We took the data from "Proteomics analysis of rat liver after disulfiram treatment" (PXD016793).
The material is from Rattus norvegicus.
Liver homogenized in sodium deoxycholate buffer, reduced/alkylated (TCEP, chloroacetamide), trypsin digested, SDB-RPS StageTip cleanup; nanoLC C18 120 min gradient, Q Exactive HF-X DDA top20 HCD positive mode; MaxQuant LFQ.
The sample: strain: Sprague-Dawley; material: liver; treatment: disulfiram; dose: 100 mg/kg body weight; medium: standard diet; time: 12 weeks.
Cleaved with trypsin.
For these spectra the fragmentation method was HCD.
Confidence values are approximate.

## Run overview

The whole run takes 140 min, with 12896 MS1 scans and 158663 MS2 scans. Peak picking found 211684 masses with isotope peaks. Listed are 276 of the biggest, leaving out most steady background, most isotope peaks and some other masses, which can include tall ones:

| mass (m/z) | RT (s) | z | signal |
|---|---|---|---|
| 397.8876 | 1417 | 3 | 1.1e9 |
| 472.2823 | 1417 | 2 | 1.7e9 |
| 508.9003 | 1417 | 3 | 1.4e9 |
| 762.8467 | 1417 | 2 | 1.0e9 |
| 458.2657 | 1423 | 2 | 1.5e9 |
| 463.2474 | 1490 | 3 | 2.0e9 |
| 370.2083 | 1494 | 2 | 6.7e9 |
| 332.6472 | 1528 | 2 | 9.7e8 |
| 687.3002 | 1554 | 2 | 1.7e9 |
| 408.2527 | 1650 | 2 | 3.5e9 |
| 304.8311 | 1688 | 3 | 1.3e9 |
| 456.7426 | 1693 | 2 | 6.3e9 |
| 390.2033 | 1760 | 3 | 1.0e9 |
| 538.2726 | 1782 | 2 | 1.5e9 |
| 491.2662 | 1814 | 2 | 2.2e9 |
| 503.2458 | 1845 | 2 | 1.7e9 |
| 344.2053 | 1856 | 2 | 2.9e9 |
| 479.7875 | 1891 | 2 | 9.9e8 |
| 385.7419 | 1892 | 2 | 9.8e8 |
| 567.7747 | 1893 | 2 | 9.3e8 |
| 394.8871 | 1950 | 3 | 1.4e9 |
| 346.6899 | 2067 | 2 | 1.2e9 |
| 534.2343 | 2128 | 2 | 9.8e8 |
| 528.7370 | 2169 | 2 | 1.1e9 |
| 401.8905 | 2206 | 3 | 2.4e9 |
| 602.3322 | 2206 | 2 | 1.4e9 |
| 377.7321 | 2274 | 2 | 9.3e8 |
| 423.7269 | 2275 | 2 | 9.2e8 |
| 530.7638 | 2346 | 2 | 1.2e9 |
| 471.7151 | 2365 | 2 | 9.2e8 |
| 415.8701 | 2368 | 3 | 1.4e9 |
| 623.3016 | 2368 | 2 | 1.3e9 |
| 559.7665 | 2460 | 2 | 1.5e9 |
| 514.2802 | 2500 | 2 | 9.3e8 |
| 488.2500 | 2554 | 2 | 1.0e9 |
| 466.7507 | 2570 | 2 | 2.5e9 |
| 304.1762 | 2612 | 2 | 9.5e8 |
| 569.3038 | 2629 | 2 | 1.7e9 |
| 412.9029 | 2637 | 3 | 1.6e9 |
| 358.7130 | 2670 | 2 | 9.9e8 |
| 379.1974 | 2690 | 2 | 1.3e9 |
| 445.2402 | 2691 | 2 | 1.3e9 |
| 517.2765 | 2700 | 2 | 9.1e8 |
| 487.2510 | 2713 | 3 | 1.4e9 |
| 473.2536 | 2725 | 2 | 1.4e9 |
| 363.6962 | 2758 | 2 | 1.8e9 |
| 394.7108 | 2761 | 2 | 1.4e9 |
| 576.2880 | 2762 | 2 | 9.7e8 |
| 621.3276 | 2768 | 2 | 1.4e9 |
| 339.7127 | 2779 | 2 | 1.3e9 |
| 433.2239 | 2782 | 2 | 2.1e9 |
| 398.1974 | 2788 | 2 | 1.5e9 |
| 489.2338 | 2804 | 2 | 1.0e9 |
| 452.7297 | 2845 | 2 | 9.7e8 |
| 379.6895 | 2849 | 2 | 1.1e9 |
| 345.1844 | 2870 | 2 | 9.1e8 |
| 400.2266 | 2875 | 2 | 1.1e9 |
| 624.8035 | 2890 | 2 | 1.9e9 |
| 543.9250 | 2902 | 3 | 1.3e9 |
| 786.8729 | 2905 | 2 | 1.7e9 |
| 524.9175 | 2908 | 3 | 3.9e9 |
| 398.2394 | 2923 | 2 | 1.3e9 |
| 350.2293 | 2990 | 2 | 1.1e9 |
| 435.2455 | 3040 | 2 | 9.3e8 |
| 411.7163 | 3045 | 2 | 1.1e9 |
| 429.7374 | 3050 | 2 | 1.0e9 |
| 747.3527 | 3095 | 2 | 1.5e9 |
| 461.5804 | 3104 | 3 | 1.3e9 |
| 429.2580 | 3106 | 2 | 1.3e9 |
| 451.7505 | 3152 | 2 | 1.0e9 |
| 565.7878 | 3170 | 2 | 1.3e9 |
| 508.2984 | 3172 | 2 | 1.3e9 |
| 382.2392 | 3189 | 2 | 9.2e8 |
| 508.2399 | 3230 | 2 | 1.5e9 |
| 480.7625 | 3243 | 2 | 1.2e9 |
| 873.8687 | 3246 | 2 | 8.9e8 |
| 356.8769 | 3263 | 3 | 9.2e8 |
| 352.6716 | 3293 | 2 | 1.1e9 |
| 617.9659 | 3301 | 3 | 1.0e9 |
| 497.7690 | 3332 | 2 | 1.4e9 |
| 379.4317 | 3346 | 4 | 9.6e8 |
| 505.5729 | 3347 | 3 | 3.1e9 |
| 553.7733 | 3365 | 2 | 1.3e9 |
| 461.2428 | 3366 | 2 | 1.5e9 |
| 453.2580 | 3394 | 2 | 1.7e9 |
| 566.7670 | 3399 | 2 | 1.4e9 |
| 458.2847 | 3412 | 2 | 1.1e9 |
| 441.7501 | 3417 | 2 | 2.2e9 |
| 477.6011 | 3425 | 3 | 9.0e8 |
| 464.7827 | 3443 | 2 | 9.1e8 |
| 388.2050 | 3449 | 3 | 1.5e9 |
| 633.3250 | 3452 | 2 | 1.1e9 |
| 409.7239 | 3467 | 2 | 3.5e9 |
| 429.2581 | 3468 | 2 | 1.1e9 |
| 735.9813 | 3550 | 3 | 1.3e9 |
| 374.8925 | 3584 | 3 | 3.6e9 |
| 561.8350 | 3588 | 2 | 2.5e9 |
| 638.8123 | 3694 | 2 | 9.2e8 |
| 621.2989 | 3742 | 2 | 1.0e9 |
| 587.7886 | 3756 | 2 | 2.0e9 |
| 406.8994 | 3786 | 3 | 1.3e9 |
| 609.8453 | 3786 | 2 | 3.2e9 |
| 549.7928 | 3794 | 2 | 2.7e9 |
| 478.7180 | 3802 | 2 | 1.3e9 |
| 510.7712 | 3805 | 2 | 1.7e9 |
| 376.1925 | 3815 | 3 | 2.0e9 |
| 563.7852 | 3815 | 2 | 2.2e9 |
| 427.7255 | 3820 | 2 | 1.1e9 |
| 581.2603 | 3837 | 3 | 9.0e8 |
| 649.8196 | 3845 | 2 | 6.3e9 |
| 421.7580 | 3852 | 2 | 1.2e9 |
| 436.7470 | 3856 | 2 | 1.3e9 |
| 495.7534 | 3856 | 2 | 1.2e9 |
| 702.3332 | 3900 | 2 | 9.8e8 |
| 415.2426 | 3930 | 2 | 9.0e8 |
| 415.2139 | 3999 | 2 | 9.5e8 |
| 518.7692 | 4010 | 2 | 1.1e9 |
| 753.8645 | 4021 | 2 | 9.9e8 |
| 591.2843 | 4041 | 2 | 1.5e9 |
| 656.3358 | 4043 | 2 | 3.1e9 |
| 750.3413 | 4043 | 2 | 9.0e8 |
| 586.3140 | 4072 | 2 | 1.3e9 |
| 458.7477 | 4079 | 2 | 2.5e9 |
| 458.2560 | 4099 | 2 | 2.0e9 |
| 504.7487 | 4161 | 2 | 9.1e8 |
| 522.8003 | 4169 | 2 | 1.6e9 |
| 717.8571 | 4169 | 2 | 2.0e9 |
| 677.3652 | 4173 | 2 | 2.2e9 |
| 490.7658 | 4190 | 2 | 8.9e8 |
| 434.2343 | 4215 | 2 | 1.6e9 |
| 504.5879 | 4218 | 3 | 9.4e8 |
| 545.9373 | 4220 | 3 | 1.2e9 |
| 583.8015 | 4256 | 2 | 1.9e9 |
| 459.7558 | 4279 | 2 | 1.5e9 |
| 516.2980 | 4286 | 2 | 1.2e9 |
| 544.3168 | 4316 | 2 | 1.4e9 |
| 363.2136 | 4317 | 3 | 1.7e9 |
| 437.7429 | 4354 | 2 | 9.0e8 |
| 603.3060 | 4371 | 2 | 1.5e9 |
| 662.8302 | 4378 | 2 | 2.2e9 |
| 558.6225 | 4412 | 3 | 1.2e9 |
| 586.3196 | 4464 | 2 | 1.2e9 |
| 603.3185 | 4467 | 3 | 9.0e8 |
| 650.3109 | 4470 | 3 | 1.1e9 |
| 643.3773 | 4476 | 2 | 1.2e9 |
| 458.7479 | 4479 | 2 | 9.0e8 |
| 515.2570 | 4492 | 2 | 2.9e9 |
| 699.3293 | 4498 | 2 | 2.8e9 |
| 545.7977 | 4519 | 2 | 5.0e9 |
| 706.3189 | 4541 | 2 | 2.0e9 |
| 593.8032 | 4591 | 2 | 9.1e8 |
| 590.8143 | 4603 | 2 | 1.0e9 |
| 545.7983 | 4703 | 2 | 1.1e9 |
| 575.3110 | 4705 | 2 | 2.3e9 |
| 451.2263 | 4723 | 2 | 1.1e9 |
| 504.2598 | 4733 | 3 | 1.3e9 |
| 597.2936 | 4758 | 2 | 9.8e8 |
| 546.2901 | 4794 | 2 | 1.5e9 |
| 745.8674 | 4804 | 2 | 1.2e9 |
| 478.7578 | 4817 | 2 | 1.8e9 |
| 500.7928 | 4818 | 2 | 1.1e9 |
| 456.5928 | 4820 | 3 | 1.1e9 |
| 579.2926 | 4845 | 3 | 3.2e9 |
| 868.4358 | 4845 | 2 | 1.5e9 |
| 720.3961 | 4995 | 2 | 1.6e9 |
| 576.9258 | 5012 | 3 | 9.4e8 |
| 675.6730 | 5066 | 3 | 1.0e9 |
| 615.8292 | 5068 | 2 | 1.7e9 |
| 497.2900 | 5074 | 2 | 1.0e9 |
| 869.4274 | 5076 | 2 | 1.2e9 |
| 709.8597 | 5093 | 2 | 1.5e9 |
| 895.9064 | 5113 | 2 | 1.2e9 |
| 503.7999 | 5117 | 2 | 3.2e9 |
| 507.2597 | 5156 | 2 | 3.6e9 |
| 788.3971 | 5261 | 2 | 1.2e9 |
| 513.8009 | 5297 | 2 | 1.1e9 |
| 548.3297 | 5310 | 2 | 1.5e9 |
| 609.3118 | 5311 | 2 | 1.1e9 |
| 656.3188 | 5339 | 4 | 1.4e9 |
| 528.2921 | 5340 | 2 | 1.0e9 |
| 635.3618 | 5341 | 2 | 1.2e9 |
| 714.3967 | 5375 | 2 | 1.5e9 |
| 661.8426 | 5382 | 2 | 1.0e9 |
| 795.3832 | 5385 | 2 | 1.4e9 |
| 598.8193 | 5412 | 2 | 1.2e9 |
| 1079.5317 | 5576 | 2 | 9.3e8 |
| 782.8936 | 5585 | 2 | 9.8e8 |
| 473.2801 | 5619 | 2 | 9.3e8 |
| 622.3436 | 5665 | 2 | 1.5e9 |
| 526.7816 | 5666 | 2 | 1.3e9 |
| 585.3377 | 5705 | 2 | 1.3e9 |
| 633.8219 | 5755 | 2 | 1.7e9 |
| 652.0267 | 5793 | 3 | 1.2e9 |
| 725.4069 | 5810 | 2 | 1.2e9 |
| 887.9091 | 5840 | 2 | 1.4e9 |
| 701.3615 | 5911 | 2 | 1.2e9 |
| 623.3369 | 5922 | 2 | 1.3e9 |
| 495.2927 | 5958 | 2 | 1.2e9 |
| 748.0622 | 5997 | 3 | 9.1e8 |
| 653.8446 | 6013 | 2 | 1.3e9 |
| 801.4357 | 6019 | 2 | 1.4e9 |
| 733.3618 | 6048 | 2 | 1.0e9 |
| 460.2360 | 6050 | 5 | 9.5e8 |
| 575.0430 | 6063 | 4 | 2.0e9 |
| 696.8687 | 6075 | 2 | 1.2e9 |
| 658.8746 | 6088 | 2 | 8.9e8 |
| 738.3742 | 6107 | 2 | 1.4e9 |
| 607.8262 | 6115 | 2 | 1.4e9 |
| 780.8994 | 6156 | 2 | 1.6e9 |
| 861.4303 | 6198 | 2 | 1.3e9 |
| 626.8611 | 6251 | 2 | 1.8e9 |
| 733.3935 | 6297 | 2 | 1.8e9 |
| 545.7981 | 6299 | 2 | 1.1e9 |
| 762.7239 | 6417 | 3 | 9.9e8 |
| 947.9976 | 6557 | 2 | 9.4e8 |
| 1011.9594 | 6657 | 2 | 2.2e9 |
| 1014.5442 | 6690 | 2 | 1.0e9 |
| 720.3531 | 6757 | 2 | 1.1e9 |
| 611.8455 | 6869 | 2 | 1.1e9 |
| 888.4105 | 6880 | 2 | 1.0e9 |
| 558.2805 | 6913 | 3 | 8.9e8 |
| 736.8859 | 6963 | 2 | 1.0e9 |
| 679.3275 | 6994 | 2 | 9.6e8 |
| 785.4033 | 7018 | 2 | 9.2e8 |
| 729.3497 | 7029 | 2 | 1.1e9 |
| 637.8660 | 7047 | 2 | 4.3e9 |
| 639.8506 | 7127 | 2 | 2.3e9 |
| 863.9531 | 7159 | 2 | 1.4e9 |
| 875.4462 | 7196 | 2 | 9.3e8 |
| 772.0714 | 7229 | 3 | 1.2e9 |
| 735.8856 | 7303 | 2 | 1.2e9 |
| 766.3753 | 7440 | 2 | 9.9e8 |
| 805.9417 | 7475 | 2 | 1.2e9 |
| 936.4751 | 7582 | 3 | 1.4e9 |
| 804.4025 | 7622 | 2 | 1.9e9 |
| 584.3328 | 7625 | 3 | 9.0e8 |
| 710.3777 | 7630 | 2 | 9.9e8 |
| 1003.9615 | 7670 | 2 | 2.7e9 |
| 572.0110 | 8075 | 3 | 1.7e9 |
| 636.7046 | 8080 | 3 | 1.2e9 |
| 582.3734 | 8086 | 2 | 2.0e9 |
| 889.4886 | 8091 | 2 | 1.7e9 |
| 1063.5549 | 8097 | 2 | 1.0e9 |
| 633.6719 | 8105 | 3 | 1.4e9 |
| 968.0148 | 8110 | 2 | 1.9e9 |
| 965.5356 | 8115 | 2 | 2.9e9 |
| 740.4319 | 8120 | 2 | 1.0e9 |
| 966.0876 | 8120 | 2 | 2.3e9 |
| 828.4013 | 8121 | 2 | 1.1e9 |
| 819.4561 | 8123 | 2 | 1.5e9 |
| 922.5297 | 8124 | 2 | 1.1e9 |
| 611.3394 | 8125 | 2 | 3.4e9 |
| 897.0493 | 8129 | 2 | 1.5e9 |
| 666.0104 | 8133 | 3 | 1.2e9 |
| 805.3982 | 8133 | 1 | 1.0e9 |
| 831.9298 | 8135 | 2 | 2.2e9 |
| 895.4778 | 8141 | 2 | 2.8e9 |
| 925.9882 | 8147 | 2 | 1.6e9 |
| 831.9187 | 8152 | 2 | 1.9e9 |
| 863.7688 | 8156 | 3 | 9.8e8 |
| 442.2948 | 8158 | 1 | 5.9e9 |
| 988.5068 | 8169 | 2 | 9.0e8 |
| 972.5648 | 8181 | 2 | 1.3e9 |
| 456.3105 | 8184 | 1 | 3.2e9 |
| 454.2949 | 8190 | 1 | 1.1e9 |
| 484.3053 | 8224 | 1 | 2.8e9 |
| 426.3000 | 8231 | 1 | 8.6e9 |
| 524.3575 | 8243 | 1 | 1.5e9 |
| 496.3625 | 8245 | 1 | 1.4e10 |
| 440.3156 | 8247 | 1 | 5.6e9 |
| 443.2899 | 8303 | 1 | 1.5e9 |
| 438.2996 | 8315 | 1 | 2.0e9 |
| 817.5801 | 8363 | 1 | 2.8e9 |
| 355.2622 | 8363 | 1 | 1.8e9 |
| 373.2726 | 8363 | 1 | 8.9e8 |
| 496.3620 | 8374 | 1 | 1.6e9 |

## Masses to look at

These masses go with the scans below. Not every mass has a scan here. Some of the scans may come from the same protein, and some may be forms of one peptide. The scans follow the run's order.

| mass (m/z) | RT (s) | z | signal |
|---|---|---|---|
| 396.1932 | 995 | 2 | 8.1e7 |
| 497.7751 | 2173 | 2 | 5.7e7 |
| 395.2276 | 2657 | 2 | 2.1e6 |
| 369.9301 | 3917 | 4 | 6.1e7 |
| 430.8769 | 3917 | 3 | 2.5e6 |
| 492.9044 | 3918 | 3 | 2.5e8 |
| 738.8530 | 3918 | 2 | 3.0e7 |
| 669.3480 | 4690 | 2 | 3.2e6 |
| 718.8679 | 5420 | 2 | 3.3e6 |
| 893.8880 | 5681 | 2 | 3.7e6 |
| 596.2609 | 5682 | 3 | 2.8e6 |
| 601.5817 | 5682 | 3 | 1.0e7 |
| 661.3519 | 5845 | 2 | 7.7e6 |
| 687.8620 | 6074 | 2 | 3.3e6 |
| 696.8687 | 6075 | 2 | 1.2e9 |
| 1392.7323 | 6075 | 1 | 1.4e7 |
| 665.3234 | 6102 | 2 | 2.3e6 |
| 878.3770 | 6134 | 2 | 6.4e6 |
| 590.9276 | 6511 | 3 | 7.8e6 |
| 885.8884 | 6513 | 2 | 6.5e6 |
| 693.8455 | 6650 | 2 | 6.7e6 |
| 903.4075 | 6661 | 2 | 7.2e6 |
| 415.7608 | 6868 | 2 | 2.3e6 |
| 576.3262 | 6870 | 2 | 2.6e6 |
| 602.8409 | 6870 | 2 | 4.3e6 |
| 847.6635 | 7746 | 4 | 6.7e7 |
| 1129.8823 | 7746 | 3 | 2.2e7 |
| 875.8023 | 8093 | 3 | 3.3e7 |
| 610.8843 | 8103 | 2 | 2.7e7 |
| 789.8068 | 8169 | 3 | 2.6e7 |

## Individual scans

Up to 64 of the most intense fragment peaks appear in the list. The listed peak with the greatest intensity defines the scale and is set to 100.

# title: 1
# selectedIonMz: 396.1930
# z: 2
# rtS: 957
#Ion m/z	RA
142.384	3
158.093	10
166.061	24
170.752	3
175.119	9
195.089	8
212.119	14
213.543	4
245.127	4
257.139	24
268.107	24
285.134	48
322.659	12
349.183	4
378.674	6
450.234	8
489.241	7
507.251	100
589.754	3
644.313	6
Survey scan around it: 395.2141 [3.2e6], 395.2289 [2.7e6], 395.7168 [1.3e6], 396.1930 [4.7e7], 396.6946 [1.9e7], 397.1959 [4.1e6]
Assignment: FHGTSSR (prob. 99%)
Peaks accounted for: y1 175.119, y3 349.183, y4 450.234, y5 507.251, y6 644.313, y6^2 322.659, b2 285.134, y1-17 158.093, y2-17 245.127, y5-18 489.241, a2 257.139, int. HG 195.089

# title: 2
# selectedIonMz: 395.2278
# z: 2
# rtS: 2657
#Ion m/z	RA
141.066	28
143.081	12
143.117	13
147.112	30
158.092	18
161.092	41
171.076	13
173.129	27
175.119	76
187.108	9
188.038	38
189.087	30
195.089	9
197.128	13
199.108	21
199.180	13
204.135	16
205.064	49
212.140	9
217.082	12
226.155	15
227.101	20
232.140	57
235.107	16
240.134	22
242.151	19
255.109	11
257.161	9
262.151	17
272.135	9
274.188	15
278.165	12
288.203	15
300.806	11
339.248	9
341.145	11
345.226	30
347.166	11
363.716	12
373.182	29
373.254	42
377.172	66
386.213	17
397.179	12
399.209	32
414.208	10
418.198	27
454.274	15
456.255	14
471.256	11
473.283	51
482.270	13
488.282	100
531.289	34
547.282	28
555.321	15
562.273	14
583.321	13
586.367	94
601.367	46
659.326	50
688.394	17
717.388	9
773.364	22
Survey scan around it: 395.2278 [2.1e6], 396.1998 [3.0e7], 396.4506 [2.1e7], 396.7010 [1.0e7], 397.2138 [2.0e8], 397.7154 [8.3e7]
Assignment: TSIN(deam)VVR (prob. 98%)
Peaks accounted for: y1 175.119, y2 274.188, y3 373.254, y4 488.282, y5 601.367, y6 688.394, b2 189.087, y1-17 158.092, y2-17 257.161, y4-17 471.256, b2-18 171.076, a2 161.092

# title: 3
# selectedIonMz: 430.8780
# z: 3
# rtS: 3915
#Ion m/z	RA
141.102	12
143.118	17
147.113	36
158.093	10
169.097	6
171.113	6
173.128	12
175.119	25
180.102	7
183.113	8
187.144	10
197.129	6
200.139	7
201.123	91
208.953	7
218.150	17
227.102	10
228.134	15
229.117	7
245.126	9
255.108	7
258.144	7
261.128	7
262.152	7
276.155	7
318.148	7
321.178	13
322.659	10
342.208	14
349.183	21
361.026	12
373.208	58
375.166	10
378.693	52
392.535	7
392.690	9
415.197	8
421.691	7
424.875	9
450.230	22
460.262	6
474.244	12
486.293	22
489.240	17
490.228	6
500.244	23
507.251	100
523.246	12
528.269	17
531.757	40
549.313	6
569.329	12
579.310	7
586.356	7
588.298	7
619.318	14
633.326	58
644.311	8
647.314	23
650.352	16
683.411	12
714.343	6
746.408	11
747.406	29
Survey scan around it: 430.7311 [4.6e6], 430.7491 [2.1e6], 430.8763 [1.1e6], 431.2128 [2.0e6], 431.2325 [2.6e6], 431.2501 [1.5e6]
Compared with scan 1, this peptide measures about 499.24 Da heavier. Recurring here: scan 1's y1, y3, y4, y5, y6 and y6^2.
Assignment: DLDRFHGTSSR (prob. 99%)
Peaks accounted for: y1 175.119, y2 262.152, y3 349.183, y4 450.230, y5 507.251, y6 644.311, y6^2 322.659, y8^2 474.244, y9^2 531.757, y10^2 588.298, y10^3 392.535, b2 229.117, b4 500.244, b5 647.314, b6^2 392.690, y1-17 158.093, y2-17 245.126, y5-18 489.240, y5-17 490.228, y9-17^2 523.246, a2 201.123, a5 619.318, prec-18^3 424.875

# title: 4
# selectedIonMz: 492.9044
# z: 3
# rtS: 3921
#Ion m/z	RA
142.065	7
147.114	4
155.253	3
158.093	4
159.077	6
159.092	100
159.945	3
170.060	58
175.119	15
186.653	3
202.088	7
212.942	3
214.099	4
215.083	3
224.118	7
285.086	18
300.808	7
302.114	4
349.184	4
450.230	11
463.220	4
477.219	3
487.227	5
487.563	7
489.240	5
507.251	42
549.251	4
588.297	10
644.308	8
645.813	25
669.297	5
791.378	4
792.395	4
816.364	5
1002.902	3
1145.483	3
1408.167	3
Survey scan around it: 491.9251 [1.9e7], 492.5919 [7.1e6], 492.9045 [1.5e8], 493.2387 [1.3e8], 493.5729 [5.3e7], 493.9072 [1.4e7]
Against scan 3, the neutral mass is about 186.08 Da heavier. The two peak together, so the shorter may have broken off the longer in the ion source. Shared peaks include that scan's y1, y3, y4, y5, y6 and y10^2.
Assignment: WDLDRFHGTSSR (prob. 99%)
Peaks accounted for: y1 175.119, y3 349.184, y4 450.230, y5 507.251, y6 644.308, y7 791.378, y10^2 588.297, y11^2 645.813, b2 302.114, y1-17 158.093, y5-18 489.240, b5-17 669.297, b6-17 816.364, b7-17^2 477.219, prec-17^3 487.227, int. GT 159.077, immonium W 159.092, prec-17^3 M+1 487.563

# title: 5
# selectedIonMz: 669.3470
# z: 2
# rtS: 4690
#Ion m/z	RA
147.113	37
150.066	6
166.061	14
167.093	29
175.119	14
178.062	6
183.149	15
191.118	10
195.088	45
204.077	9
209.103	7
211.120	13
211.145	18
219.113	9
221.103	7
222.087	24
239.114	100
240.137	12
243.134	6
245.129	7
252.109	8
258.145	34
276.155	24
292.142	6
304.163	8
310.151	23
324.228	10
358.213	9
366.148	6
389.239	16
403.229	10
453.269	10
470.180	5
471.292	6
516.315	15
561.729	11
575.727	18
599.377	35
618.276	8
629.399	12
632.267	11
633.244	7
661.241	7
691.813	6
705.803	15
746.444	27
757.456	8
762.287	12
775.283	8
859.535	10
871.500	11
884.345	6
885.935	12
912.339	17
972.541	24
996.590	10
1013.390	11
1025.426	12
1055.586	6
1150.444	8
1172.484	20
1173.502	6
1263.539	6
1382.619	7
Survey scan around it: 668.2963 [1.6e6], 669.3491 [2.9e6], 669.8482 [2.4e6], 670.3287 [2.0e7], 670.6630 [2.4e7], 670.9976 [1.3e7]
Assignment: FAM(ox)TNQILVER (prob. 90%)
Peaks accounted for: y1 175.119, y2 304.163, y3 403.229, y4 516.315, y5 629.399, y6 757.456, y7 871.500, y8 972.541, b2 219.113, b3 366.148, y9-64 1055.586, a2 191.118

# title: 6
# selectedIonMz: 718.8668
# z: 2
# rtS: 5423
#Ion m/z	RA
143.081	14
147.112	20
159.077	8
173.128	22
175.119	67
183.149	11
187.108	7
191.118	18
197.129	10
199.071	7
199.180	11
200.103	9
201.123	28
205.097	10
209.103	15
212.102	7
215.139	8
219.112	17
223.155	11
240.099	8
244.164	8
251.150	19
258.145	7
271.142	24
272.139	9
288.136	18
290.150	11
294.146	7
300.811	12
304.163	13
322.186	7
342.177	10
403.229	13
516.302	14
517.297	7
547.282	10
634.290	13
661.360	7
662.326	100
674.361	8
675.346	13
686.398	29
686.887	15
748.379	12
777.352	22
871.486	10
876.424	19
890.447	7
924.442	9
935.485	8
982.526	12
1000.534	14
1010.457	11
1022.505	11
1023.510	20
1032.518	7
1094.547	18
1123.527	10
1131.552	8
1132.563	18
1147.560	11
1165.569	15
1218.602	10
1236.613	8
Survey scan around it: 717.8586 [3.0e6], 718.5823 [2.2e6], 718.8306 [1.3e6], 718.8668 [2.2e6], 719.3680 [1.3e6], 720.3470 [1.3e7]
Compared with scan 5, this peptide measures about 99.04 Da heavier. The peaks in common include scan 5's y1, y2, y3 and y7.
Assignment: AFAM(ox)T(fo)NQILVER (prob. 90%)
Peaks accounted for: y1 175.119, y2 304.163, y3 403.229, y7 871.486, y8 1000.534, y9 1147.560, y10 1218.602, b2 219.112, b3 290.150, y8-18 982.526, b3-18 272.139, a2 191.118

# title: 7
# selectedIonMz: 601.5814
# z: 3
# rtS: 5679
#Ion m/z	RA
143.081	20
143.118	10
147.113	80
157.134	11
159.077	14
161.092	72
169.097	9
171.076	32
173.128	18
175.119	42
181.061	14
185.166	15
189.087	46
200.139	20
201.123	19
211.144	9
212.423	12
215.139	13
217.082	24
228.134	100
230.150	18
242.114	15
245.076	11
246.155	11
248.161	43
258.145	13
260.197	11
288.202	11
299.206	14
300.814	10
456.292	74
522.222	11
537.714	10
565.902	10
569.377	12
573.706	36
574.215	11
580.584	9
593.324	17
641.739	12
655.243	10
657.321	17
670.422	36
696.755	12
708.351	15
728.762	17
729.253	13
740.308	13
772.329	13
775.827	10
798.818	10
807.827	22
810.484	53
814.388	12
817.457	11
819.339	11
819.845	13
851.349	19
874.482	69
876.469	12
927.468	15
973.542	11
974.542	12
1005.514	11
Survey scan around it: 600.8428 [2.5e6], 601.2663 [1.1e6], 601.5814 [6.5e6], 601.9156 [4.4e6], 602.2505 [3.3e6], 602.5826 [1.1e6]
Assignment: TSAC(cam)FEPSLDYM(ox)VTK with a potassium ion in place of a proton (+37.956 Da); the site is not settled (prob. 40%)
Peaks accounted for: y1 147.113, y2 248.161, y13^2 807.827, y14^2 851.349, b2 189.087, y2-18 230.150, b2-18 171.076, b3-18 242.114, a2 161.092

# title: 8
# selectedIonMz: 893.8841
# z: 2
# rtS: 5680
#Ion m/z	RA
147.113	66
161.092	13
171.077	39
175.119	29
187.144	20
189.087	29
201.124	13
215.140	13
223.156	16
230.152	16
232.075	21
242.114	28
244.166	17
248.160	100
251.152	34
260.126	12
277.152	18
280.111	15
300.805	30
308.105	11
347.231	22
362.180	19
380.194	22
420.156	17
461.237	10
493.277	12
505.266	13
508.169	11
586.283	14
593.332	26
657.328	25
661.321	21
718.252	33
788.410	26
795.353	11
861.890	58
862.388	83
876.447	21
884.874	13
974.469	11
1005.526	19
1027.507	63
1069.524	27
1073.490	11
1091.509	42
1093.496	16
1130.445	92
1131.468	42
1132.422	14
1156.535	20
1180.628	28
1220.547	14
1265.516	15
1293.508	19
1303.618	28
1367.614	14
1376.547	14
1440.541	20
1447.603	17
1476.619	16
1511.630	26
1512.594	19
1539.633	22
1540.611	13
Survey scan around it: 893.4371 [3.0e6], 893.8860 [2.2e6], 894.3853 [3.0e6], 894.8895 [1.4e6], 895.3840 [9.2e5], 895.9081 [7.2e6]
Assignment: TSAC(cam)FEPSLDYM(ox)VTK, carrying a sodium ion in place of a proton (+21.982 Da) at an undetermined site (prob. 90%)
Peaks accounted for: y1 147.113, y2 248.160, y3 347.231, y5 657.328, y9 1069.524, y10 1220.547, y11 1367.614, b2 189.087, b3 260.126, b4 420.156, b6 718.252, b10 1130.445, b11 1293.508, b12 1440.541, b13 1539.633, y2-18 230.152, y5-64 593.332, y9-64 1005.526, y11-64 1303.618, b2-18 171.077, b3-18 242.114, b12-64 1376.547, a2 161.092, a11 1265.516, prec-64^2 861.890, prec-18^2 884.874, prec-64^2 M+1 862.388

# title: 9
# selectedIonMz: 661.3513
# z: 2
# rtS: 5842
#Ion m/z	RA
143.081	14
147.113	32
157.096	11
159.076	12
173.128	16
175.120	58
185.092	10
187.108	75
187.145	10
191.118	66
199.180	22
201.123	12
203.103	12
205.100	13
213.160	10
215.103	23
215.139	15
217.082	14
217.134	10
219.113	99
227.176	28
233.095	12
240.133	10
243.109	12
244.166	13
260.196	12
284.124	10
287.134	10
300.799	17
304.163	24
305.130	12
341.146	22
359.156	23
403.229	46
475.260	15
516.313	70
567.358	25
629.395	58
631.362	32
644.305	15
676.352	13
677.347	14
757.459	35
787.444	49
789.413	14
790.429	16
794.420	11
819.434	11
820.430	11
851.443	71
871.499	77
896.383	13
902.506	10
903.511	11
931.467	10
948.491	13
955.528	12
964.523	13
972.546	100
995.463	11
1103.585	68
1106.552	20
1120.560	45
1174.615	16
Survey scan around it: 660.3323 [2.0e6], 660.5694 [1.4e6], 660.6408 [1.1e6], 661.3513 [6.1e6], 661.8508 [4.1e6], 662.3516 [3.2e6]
Against scan 5, the neutral mass is about 15.99 Da lighter. Recurring here: scan 5's y1, y2, y3, y4, y5, y6, y7 and y8.
Assignment: FAMTNQILVER (prob. 99%)
Peaks accounted for: y1 175.120, y2 304.163, y3 403.229, y4 516.313, y5 629.395, y6 757.459, y7 871.499, y8 972.546, y9 1103.585, y10 1174.615, b2 219.113, y2-17 287.134, y8-17 955.528, a2 191.118, int. IL-28 199.180, int. MT-28 205.100, int. LV 213.160, int. IL 227.176, int. MT 233.095, int. NQ 243.109

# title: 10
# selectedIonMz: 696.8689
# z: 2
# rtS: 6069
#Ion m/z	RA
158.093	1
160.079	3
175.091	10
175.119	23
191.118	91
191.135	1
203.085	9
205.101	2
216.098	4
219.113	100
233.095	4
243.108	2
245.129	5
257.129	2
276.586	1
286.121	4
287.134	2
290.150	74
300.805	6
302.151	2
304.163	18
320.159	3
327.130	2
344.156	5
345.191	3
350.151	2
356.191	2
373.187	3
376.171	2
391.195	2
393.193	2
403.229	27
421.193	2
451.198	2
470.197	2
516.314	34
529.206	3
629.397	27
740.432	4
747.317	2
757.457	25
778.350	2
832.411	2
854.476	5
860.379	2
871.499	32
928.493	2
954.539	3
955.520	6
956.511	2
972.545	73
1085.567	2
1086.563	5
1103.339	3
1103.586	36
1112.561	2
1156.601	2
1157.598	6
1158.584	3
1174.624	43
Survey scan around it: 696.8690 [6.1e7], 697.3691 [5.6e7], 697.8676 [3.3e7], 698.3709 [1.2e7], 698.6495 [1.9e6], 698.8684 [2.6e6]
Relative to scan 9, this peptide measures about 71.04 Da heavier. The peaks in common include scan 9's y3, y4, y5, y6, y7, y8, y9 and y10. Shifted by that mass: that scan's b2 to 290.150 (b3 here).
Assignment: AFAMTNQILVER (prob. 99%)
Peaks accounted for: y1 175.119, y2 304.163, y3 403.229, y4 516.314, y5 629.397, y6 757.457, y7 871.499, y8 972.545, y9 1103.586, y10 1174.624, b2 219.113, b3 290.150, b4 421.193, y1-17 158.093, y2-17 287.134, y6-17 740.432, y7-17 854.476, y8-18 954.539, y8-17 955.520, y9-18 1085.567, y9-17 1086.563, y10-17 1157.598, b7-17 747.317, a2 191.118, a4 393.193, int. AM-28 175.091, int. AM 203.085, int. MT-28 205.101, int. TN 216.098, int. MT 233.095, int. NQ 243.108, int. TNQ 344.156, int. FAM 350.151, int. NQI 356.191, int. FAMT 451.198

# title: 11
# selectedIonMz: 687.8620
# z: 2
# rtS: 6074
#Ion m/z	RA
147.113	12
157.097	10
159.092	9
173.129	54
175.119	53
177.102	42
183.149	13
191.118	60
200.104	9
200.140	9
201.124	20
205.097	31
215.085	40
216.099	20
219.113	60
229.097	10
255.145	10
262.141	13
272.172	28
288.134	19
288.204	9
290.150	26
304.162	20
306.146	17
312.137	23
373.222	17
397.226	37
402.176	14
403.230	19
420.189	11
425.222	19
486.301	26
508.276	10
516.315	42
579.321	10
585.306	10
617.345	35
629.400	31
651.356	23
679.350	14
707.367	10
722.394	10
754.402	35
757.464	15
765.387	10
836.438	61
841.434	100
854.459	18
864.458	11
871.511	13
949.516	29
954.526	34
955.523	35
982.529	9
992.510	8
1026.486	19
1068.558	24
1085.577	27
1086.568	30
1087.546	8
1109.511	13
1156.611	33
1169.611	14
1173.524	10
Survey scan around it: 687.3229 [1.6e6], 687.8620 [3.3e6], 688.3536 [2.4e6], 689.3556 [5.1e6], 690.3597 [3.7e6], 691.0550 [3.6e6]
Against scan 10, the neutral mass is about 18.01 Da lighter. Shared peaks include scan 10's b2, b3, y1, y2, y3, y4, y5 and y6. Moved by the same mass: that scan's y9 to 1085.577, y10 to 1156.611.
Assignment: AFAMT(-h2o)NQILVER (prob. 90%)
Peaks accounted for: y1 175.119, y2 304.162, y3 403.230, y4 516.315, y5 629.400, y6 757.464, y9 1085.577, y10 1156.611, b2 219.113, b3 290.150, y9-17 1068.558, a2 191.118, prec-17^2 679.350

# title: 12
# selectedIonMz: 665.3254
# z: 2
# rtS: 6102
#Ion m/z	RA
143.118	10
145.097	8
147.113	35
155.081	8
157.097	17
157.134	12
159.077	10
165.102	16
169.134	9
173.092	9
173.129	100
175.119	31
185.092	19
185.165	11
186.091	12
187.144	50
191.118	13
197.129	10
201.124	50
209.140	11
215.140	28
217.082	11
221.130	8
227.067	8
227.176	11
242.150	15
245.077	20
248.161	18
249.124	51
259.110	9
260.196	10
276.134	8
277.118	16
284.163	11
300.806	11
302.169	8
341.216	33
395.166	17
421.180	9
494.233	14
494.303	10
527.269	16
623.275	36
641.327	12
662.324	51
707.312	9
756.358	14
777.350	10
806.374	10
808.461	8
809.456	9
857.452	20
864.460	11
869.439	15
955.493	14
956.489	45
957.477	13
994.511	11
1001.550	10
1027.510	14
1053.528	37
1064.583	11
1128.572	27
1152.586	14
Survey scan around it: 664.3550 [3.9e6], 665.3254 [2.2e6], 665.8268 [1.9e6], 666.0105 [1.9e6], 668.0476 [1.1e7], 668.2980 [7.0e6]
Assignment: FEPSLDYMVTK (prob. 99%)
Peaks accounted for: y1 147.113, y2 248.161, y5 641.327, y6 756.358, y7 869.439, y9 1053.528, y9^2 527.269, b2 277.118, b2-18 259.110, a2 249.124

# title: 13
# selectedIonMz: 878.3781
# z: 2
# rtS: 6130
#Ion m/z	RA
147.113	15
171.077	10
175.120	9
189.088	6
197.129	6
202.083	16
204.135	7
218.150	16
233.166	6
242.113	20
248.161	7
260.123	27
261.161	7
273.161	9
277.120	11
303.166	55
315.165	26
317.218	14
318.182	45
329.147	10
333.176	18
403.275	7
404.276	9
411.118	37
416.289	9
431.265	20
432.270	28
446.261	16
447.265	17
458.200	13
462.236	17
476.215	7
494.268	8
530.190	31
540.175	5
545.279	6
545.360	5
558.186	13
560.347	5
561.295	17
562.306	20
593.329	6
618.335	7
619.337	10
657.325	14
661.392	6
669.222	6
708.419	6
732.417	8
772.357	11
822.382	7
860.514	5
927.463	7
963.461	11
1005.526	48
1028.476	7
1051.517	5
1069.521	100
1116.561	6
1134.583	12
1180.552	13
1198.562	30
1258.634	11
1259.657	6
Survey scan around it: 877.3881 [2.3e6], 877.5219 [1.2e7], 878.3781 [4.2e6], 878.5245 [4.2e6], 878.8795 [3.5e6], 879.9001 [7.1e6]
Relative to scan 8, this peptide measures about 31.01 Da lighter. The peaks in common include scan 8's b2, b3, y1, y2, y5 and y9.
Assignment: TSAC(triox)FEPSLDYM(ox)VTK (prob. 90%)
Peaks accounted for: y1 147.113, y2 248.161, y4 494.268, y5 657.325, y6 772.357, y9 1069.521, y10 1198.562, b2 189.088, b3 260.123, b4 411.118, b5 558.186, y5-64 593.329, y9-64 1005.526, y9-18 1051.517, y10-18 1180.552, b2-18 171.077, b3-18 242.113, b5-18 540.175, b6-18 669.222, a5 530.190

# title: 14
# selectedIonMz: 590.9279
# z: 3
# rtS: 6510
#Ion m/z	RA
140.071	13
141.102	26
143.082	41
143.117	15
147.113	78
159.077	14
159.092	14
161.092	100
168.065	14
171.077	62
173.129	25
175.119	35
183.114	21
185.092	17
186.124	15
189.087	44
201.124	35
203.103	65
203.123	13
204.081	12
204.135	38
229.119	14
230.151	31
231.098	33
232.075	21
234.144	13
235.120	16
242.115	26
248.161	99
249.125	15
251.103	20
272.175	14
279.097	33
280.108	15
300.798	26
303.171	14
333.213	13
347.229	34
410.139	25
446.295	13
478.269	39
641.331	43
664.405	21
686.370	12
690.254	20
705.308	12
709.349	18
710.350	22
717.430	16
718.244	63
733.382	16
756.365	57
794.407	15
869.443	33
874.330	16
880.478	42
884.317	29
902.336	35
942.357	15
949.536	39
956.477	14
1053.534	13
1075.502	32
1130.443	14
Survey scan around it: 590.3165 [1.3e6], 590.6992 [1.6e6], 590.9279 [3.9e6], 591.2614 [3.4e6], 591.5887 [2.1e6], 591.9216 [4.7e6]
Compared with scan 8, the neutral mass is about 15.99 Da lighter. Recurring here: scan 8's b2, b6, b10, y1, y2 and y3. Shifted by that mass: that scan's y5 to 641.331, y9 to 1053.534.
Assignment: TSAC(cam)FEPSLDYMVTK, carrying a sodium ion in place of a proton (+21.982 Da) at an undetermined site (prob. 90%)
Peaks accounted for: y1 147.113, y2 248.161, y3 347.229, y4 478.269, y5 641.331, y6 756.365, y7 869.443, y8 956.477, y9 1053.534, b2 189.087, b6 718.244, b8 902.336, b10 1130.443, y2-18 230.151, b2-18 171.077, b3-18 242.115, b8-18 884.317, a2 161.092, a6 690.254, int. SA 159.077, int. SL-28 173.129, int. SL-18 183.114, int. PS 185.092, int. SL 201.124, int. AC(cam)-28 204.081, int. LD 229.119, int. AC(cam) 232.075, int. DY-28 251.103, int. DY 279.097, int. DYM 410.139

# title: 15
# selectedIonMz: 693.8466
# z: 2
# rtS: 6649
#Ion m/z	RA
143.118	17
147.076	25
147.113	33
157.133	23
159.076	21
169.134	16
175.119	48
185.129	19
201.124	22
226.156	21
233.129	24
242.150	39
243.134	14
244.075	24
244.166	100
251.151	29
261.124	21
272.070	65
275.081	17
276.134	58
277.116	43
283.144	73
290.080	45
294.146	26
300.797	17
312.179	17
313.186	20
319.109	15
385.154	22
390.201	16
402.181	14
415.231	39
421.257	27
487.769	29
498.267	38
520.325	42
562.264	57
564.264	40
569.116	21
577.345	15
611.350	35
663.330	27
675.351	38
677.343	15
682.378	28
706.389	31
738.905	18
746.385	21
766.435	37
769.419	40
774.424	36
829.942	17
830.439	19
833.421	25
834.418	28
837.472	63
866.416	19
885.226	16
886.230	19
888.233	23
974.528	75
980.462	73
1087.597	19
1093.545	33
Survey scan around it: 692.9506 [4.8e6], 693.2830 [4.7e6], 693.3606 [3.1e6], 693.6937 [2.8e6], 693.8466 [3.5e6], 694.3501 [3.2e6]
Assignment: HLGIVGEC(cam)NIQF (prob. 99%)
Peaks accounted for: y2 294.146, b2 251.151, b4 421.257, b5 520.325, b6 577.345, b7 706.389, b8 866.416, b9 980.462, b10 1093.545, y2-18 276.134, y2-17 277.116, y3-17 390.201

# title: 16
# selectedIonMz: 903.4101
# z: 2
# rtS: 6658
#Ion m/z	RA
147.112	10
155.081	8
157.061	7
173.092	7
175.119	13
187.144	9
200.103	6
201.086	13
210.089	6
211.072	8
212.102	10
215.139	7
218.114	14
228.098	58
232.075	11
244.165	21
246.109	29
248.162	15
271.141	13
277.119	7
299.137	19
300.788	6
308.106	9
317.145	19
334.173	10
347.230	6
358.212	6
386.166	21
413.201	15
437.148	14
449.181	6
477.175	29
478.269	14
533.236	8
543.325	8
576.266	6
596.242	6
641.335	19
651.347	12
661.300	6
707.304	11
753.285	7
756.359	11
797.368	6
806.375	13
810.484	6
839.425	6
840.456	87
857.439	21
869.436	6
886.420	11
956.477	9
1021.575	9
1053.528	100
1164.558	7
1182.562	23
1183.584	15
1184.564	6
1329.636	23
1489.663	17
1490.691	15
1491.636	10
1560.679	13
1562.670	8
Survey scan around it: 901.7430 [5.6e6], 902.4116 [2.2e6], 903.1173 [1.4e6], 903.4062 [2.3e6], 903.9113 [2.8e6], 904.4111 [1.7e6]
Against scan 14, the neutral mass is about 35.04 Da heavier. The peaks in common include that scan's y2, y3, y4, y5, y6, y7, y8 and y9. Moved by the same mass: that scan's b6 to 753.285.
Assignment: (cam)-TSAC(cam)FEPSLDYMVTK (prob. 75%)
Peaks accounted for: y1 147.112, y2 248.162, y3 347.230, y4 478.269, y5 641.335, y6 756.359, y7 869.436, y8 956.477, y9 1053.528, y10 1182.562, y11 1329.636, y12 1489.663, y13 1560.679, b2 246.109, b3 317.145, b4 477.175, b6 753.285, y10-18 1164.558, b2-18 228.098, b3-18 299.137, a2 218.114, a4 449.181, int. AC(cam) 232.075, int. FE 277.119, int. C(cam)F 308.106, int. PSLD 413.201, int. C(cam)FE 437.148, int. PSLDY 576.266, int. PSLDYM 707.304

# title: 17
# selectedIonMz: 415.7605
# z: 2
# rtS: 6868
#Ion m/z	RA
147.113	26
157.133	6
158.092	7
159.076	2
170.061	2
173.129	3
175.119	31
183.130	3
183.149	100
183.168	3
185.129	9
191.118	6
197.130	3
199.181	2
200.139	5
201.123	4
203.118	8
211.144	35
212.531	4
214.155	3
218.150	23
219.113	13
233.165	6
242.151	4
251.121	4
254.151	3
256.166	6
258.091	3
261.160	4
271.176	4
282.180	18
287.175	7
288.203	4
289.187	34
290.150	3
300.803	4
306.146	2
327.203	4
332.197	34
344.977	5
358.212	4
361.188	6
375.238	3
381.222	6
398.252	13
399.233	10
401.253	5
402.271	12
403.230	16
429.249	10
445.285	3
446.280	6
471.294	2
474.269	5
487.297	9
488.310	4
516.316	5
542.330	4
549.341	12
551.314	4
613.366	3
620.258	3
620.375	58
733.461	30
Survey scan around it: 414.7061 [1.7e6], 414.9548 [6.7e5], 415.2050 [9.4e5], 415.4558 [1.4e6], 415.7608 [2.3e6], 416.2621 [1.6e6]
Assignment: PLAFIAAK (prob. 99%)
Peaks accounted for: y1 147.113, y2 218.150, y3 289.187, y4 402.271, y5 549.341, y6 620.375, y7 733.461, b2 211.144, b3 282.180, b4 429.249, b5 542.330, b6 613.366, y2-18 200.139, y2-17 201.123, y3-18 271.176, a2 183.149, a4 401.253, int. LA-28 157.133, int. LA 185.129, int. AF-28 191.118, int. AF 219.113, int. FI-28 233.165, int. IAA 256.166, int. FI 261.160, int. LAF 332.197

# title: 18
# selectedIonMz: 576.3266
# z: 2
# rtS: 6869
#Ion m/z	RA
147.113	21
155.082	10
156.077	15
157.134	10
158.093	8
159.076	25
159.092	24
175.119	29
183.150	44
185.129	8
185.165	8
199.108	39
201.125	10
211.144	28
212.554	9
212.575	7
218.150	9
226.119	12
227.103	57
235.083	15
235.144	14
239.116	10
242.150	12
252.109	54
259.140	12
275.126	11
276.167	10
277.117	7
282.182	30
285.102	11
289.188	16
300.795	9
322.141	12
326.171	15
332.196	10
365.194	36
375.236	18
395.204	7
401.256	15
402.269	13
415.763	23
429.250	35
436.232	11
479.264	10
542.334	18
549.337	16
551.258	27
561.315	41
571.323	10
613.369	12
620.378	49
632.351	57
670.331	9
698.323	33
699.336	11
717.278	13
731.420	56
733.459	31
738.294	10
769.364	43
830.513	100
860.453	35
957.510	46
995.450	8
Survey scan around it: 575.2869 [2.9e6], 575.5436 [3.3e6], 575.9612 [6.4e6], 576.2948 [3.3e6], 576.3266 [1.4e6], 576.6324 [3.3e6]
Relative to scan 17, this peptide measures about 321.13 Da heavier. Recurring here: scan 17's y1, y2, y3, y4, y5, y6 and y7.
Assignment: TGYPLAFIAAK (prob. 99%)
Peaks accounted for: y1 147.113, y2 218.150, y3 289.188, y4 402.269, y5 549.337, y6 620.378, y7 733.459, y8 830.513, y8^2 415.763, b2 159.076, b3 322.141, y2-17 201.125, int. PLA 282.182, int. LAF 332.196, int. PLAF 429.250, int. PLAFI 542.334, int. PLAFIA 613.369

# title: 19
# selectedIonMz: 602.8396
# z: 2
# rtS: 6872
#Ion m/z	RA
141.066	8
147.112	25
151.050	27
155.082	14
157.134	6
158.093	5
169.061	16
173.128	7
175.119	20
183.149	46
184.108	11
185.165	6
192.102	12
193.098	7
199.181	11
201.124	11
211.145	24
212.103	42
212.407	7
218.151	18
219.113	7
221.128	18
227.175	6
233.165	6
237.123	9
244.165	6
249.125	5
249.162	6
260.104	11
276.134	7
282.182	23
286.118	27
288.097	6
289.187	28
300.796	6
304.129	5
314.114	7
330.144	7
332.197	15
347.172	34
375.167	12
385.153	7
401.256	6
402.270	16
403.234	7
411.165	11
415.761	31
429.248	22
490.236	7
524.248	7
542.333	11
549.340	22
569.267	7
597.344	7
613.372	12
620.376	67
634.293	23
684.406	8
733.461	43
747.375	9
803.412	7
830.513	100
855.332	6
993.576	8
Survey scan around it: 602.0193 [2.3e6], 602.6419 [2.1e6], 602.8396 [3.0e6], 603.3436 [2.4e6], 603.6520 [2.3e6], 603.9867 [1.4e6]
Against scan 18, the neutral mass is about 53.03 Da heavier. The two peak together, so the shorter may have broken off the longer in the ion source. Shared peaks include that scan's y2, y3, y4, y5, y6, y7, y8 and y8^2. Moved by the same mass: scan 18's b2 to 212.103 (b3 here), b3 to 375.167 (b4 here).
Assignment: AT(-h2o)GYPLAFIAAK (prob. 85%)
Peaks accounted for: y1 147.112, y2 218.151, y3 289.187, y4 402.270, y5 549.340, y6 620.376, y7 733.461, y8 830.513, y8^2 415.761, y9 993.576, b2 155.082, b3 212.103, b4 375.167, b8 803.412, y2-17 201.124, a3 184.108, a4 347.172, int. T(-h2o)G 141.066, int. PL-28 183.149, int. PL 211.145, int. AF 219.113, int. PLA 282.182, int. T(-h2o)GY-18 286.118, int. T(-h2o)GY 304.129, int. LAF 332.197, int. AFIA 403.234, int. PLAF 429.248, int. PLAFI 542.333, int. PLAFIA 613.372

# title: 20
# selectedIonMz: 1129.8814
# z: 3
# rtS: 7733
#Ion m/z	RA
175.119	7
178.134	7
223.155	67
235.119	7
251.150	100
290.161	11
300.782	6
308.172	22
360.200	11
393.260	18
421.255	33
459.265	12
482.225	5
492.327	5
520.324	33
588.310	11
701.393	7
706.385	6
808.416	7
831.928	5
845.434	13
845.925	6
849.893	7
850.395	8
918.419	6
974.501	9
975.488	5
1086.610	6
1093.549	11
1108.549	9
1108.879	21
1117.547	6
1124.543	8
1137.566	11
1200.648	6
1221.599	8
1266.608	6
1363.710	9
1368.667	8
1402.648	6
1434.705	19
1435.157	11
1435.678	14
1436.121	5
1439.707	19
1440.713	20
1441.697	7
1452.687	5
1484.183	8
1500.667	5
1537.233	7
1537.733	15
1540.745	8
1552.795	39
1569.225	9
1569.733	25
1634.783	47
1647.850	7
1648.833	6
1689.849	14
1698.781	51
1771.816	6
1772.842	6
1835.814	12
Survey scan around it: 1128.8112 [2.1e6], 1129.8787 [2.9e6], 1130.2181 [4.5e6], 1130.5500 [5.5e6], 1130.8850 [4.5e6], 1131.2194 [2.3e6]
Relative to scan 15, this peptide measures about 2000.94 Da heavier. Recurring here: that scan's b2, b4, b5, b7 and b10.
Assignment: HLGIVGEC(cam)NIQFALHPTSM(ox)EYC(cam)IIEVNAR (prob. 99%)
Peaks accounted for: y1 175.119, y3 360.200, y4 459.265, y5 588.310, y6 701.393, y8 974.501, y9 1137.566, y10 1266.608, y12 1500.667, y14 1698.781, y14^2 849.893, y15 1835.814, y15^2 918.419, y25^2 1484.183, y26^2 1540.745, y27^2 1569.225, b2 251.150, b3 308.172, b4 421.255, b5 520.324, b7 706.385, b10 1093.549, b11 1221.599, b12 1368.667, b13 1439.707, b14 1552.795, b15 1689.849, b15^2 845.434, y13-64 1537.733, y14-64 1634.783, b3-18 290.161, b9-17^2 482.225, a2 223.155, a4 393.260, a5 492.327, prec-64^3 1108.549, int. HP 235.119, y14^2 M+1 850.395, prec-64^3 M+1 1108.879, b13 M+1 1440.713, y27^2 M+1 1569.733

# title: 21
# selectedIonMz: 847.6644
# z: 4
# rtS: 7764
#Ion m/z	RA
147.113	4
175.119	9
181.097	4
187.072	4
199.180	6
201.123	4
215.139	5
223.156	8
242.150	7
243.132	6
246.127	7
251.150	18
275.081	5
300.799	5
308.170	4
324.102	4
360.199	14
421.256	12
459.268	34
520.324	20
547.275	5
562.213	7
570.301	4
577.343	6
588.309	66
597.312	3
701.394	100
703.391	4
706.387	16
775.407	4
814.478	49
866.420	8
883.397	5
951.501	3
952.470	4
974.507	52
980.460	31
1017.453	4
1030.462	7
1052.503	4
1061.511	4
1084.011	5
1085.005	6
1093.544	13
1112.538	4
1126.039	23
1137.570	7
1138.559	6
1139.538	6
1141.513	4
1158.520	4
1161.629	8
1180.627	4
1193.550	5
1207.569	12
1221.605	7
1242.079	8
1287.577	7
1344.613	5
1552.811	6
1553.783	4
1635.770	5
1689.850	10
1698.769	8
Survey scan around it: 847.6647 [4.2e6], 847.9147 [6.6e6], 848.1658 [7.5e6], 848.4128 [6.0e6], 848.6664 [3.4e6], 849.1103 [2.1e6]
The same neutral mass as scan 20, at another charge. Shared peaks include scan 20's y1, y3, y4, y5, y6, y8, y9 and y14.
Assignment: HLGIVGEC(cam)NIQFALHPTSM(ox)EYC(cam)IIEVNAR (prob. 99%)
Peaks accounted for: y1 175.119, y3 360.199, y4 459.268, y5 588.309, y6 701.394, y7 814.478, y8 974.507, y9 1137.570, y14 1698.769, y18^2 1084.011, b2 251.150, b3 308.170, b4 421.256, b5 520.324, b6 577.343, b7 706.387, b8 866.420, b9 980.460, b10 1093.544, b10^2 547.275, b11 1221.605, b15 1689.850, b19^2 1061.511, b20^2 1126.039, b21^2 1207.569, b22^2 1287.577, y5-18 570.301, y19-17^2 1139.538, b19-18^2 1052.503, a2 223.156, a9 952.470, int. GE 187.072, int. IE-28 215.139, int. IQ 242.150, int. IE 243.132, int. C(cam)N 275.081, int. YC(cam) 324.102, int. PTSM(ox)E 562.213

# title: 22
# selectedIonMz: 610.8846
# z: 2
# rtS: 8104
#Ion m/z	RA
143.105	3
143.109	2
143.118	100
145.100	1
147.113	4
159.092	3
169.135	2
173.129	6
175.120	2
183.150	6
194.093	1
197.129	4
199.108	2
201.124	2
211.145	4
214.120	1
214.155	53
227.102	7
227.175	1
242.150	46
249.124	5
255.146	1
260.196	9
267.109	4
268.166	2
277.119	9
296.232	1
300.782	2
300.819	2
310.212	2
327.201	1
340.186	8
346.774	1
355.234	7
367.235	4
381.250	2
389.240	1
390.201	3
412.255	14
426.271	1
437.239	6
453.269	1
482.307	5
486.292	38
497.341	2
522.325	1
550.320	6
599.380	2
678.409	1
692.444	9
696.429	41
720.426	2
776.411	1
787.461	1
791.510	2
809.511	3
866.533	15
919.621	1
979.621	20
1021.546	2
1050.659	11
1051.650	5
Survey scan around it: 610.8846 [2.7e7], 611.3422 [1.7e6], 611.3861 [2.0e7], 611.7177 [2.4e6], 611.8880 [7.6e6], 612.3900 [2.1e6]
Assignment: (cam)-IALGIPLPEIK (prob. 90%)
Peaks accounted for: y1 147.113, y2 260.196, y3 389.240, y4 486.292, y5 599.380, y6 696.429, y7 809.511, y8 866.533, y9 979.621, y10 1050.659, b2 242.150, b3 355.234, b4 412.255, y7-18 791.510, a1 143.118, a2 214.155, int. IP-28 183.150, int. PE-28 199.108, int. IP 211.145, int. PE 227.102, int. GIP 268.166, int. LPE 340.186, int. LGIP 381.250, int. PLPE 437.239, int. LPEI 453.269, int. PLPEI 550.320

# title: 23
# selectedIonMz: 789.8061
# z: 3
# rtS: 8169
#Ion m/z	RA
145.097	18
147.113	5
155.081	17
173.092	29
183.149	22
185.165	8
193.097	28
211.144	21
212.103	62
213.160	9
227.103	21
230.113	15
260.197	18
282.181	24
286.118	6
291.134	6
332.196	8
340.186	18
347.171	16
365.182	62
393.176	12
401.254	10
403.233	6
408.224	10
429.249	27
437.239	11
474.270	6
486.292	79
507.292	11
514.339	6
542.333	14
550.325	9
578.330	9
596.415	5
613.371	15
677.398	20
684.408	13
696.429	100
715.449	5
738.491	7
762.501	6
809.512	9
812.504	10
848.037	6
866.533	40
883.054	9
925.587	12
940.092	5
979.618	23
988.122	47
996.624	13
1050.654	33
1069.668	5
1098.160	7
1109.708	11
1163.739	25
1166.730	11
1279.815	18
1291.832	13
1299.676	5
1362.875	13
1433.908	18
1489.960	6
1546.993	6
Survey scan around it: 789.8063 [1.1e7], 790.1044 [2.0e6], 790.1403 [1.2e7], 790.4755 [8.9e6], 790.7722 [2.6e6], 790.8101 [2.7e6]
Relative to scan 22, the neutral mass is about 1146.64 Da heavier. Recurring here: scan 22's y1, y2, y4, y6, y7, y8, y9 and y10.
Assignment: ATGYPLAFIAAKIALGIPLPEIK (prob. 99%)
Peaks accounted for: y1 147.113, y2 260.197, y4 486.292, y6 696.429, y7 809.512, y8 866.533, y9 979.618, y10 1050.654, y11 1163.739, y12 1291.832, y13 1362.875, y14 1433.908, y15 1546.993, y17^2 883.054, y19^2 988.122, y21^2 1098.160, b2 173.092, b3 230.113, b4 393.176, b2-18 155.081, b3-18 212.103, a2 145.097, a4 365.182, int. PL-28 183.149, int. PL 211.144, int. PE 227.103, int. PLA 282.181, int. LAF 332.196, int. LPE 340.186, int. AFIA 403.233, int. PLAF 429.249, int. PLPE 437.239, int. PLAFI 542.333, int. PLPEI 550.325, int. PLAFIA 613.371

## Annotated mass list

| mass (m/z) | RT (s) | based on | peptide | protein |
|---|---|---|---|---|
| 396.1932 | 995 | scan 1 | FHGTSSR | Cps1 |
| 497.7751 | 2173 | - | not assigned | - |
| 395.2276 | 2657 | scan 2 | TSIN(deam)VVR | Cps1 (or a close relative) |
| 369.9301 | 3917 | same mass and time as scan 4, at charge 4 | WDLDRFHGTSSR | Cps1 |
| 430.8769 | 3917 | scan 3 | DLDRFHGTSSR | Cps1 |
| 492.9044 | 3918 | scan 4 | WDLDRFHGTSSR | Cps1 |
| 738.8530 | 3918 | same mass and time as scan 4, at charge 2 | WDLDRFHGTSSR | Cps1 |
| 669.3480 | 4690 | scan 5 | FAM(ox)TNQILVER | Cps1 |
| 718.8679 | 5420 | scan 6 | AFAM(ox)T(fo)NQILVER | Cps1 |
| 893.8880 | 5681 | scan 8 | TSAC(cam)FEPSLDYM(ox)VTK and a sodium ion in place of a proton (+21.982 Da), position not fixed by the fragments | Cps1 |
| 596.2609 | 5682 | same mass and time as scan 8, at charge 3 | TSAC(cam)FEPSLDYM(ox)VTK, carrying a sodium ion in place of a proton (+21.982 Da) at an undetermined site | Cps1 |
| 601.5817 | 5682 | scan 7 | TSAC(cam)FEPSLDYM(ox)VTK + a potassium ion in place of a proton (+37.956 Da) (site open) (only a guess) | Cps1, if the peptide is right |
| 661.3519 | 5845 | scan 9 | FAMTNQILVER | Cps1 |
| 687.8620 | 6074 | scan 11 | AFAMT(-h2o)NQILVER | Cps1 |
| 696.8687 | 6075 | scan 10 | AFAMTNQILVER | Cps1 |
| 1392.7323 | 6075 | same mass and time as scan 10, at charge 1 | AFAMTNQILVER | Cps1 |
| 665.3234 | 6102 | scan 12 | FEPSLDYMVTK | Cps1 |
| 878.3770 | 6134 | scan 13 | TSAC(triox)FEPSLDYM(ox)VTK | Cps1 |
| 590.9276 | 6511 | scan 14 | TSAC(cam)FEPSLDYMVTK with a sodium ion in place of a proton (+21.982 Da); the site is not settled | Cps1 |
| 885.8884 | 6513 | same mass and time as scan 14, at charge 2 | TSAC(cam)FEPSLDYMVTK with a sodium ion in place of a proton (+21.982 Da) (unlocalised) | Cps1 |
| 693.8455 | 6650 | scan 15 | HLGIVGEC(cam)NIQF | Cps1 |
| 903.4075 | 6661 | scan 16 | (cam)-TSAC(cam)FEPSLDYMVTK (uncertain) | Cps1, if the peptide is right |
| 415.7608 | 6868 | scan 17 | PLAFIAAK | Cps1 |
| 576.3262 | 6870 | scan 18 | TGYPLAFIAAK | Cps1 |
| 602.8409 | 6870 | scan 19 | AT(-h2o)GYPLAFIAAK | Cps1 |
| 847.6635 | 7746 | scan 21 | HLGIVGEC(cam)NIQFALHPTSM(ox)EYC(cam)IIEVNAR | Cps1 |
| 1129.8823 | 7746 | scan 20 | HLGIVGEC(cam)NIQFALHPTSM(ox)EYC(cam)IIEVNAR | Cps1 |
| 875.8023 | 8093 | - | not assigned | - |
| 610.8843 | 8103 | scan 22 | (cam)-IALGIPLPEIK | Cps1 |
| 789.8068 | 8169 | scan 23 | ATGYPLAFIAAKIALGIPLPEIK | Cps1 |

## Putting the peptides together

- Scans 1, 2, 3, 4, 5, 6, 8, 9, 10, 11, 12, 13, 14, 15, 17, 18, 19, 20, 21, 22 and 23: 15 peptides of Carbamoyl-phosphate synthase [ammonia], mitochondrial (Cps1, P07756). These scans cover residues 613-624, 683-718, 729-751, 758-772 and 776-787 of its 1500 residues. 1 of the peptides could also come from a close relative. Scans 7 and 16 may belong here too.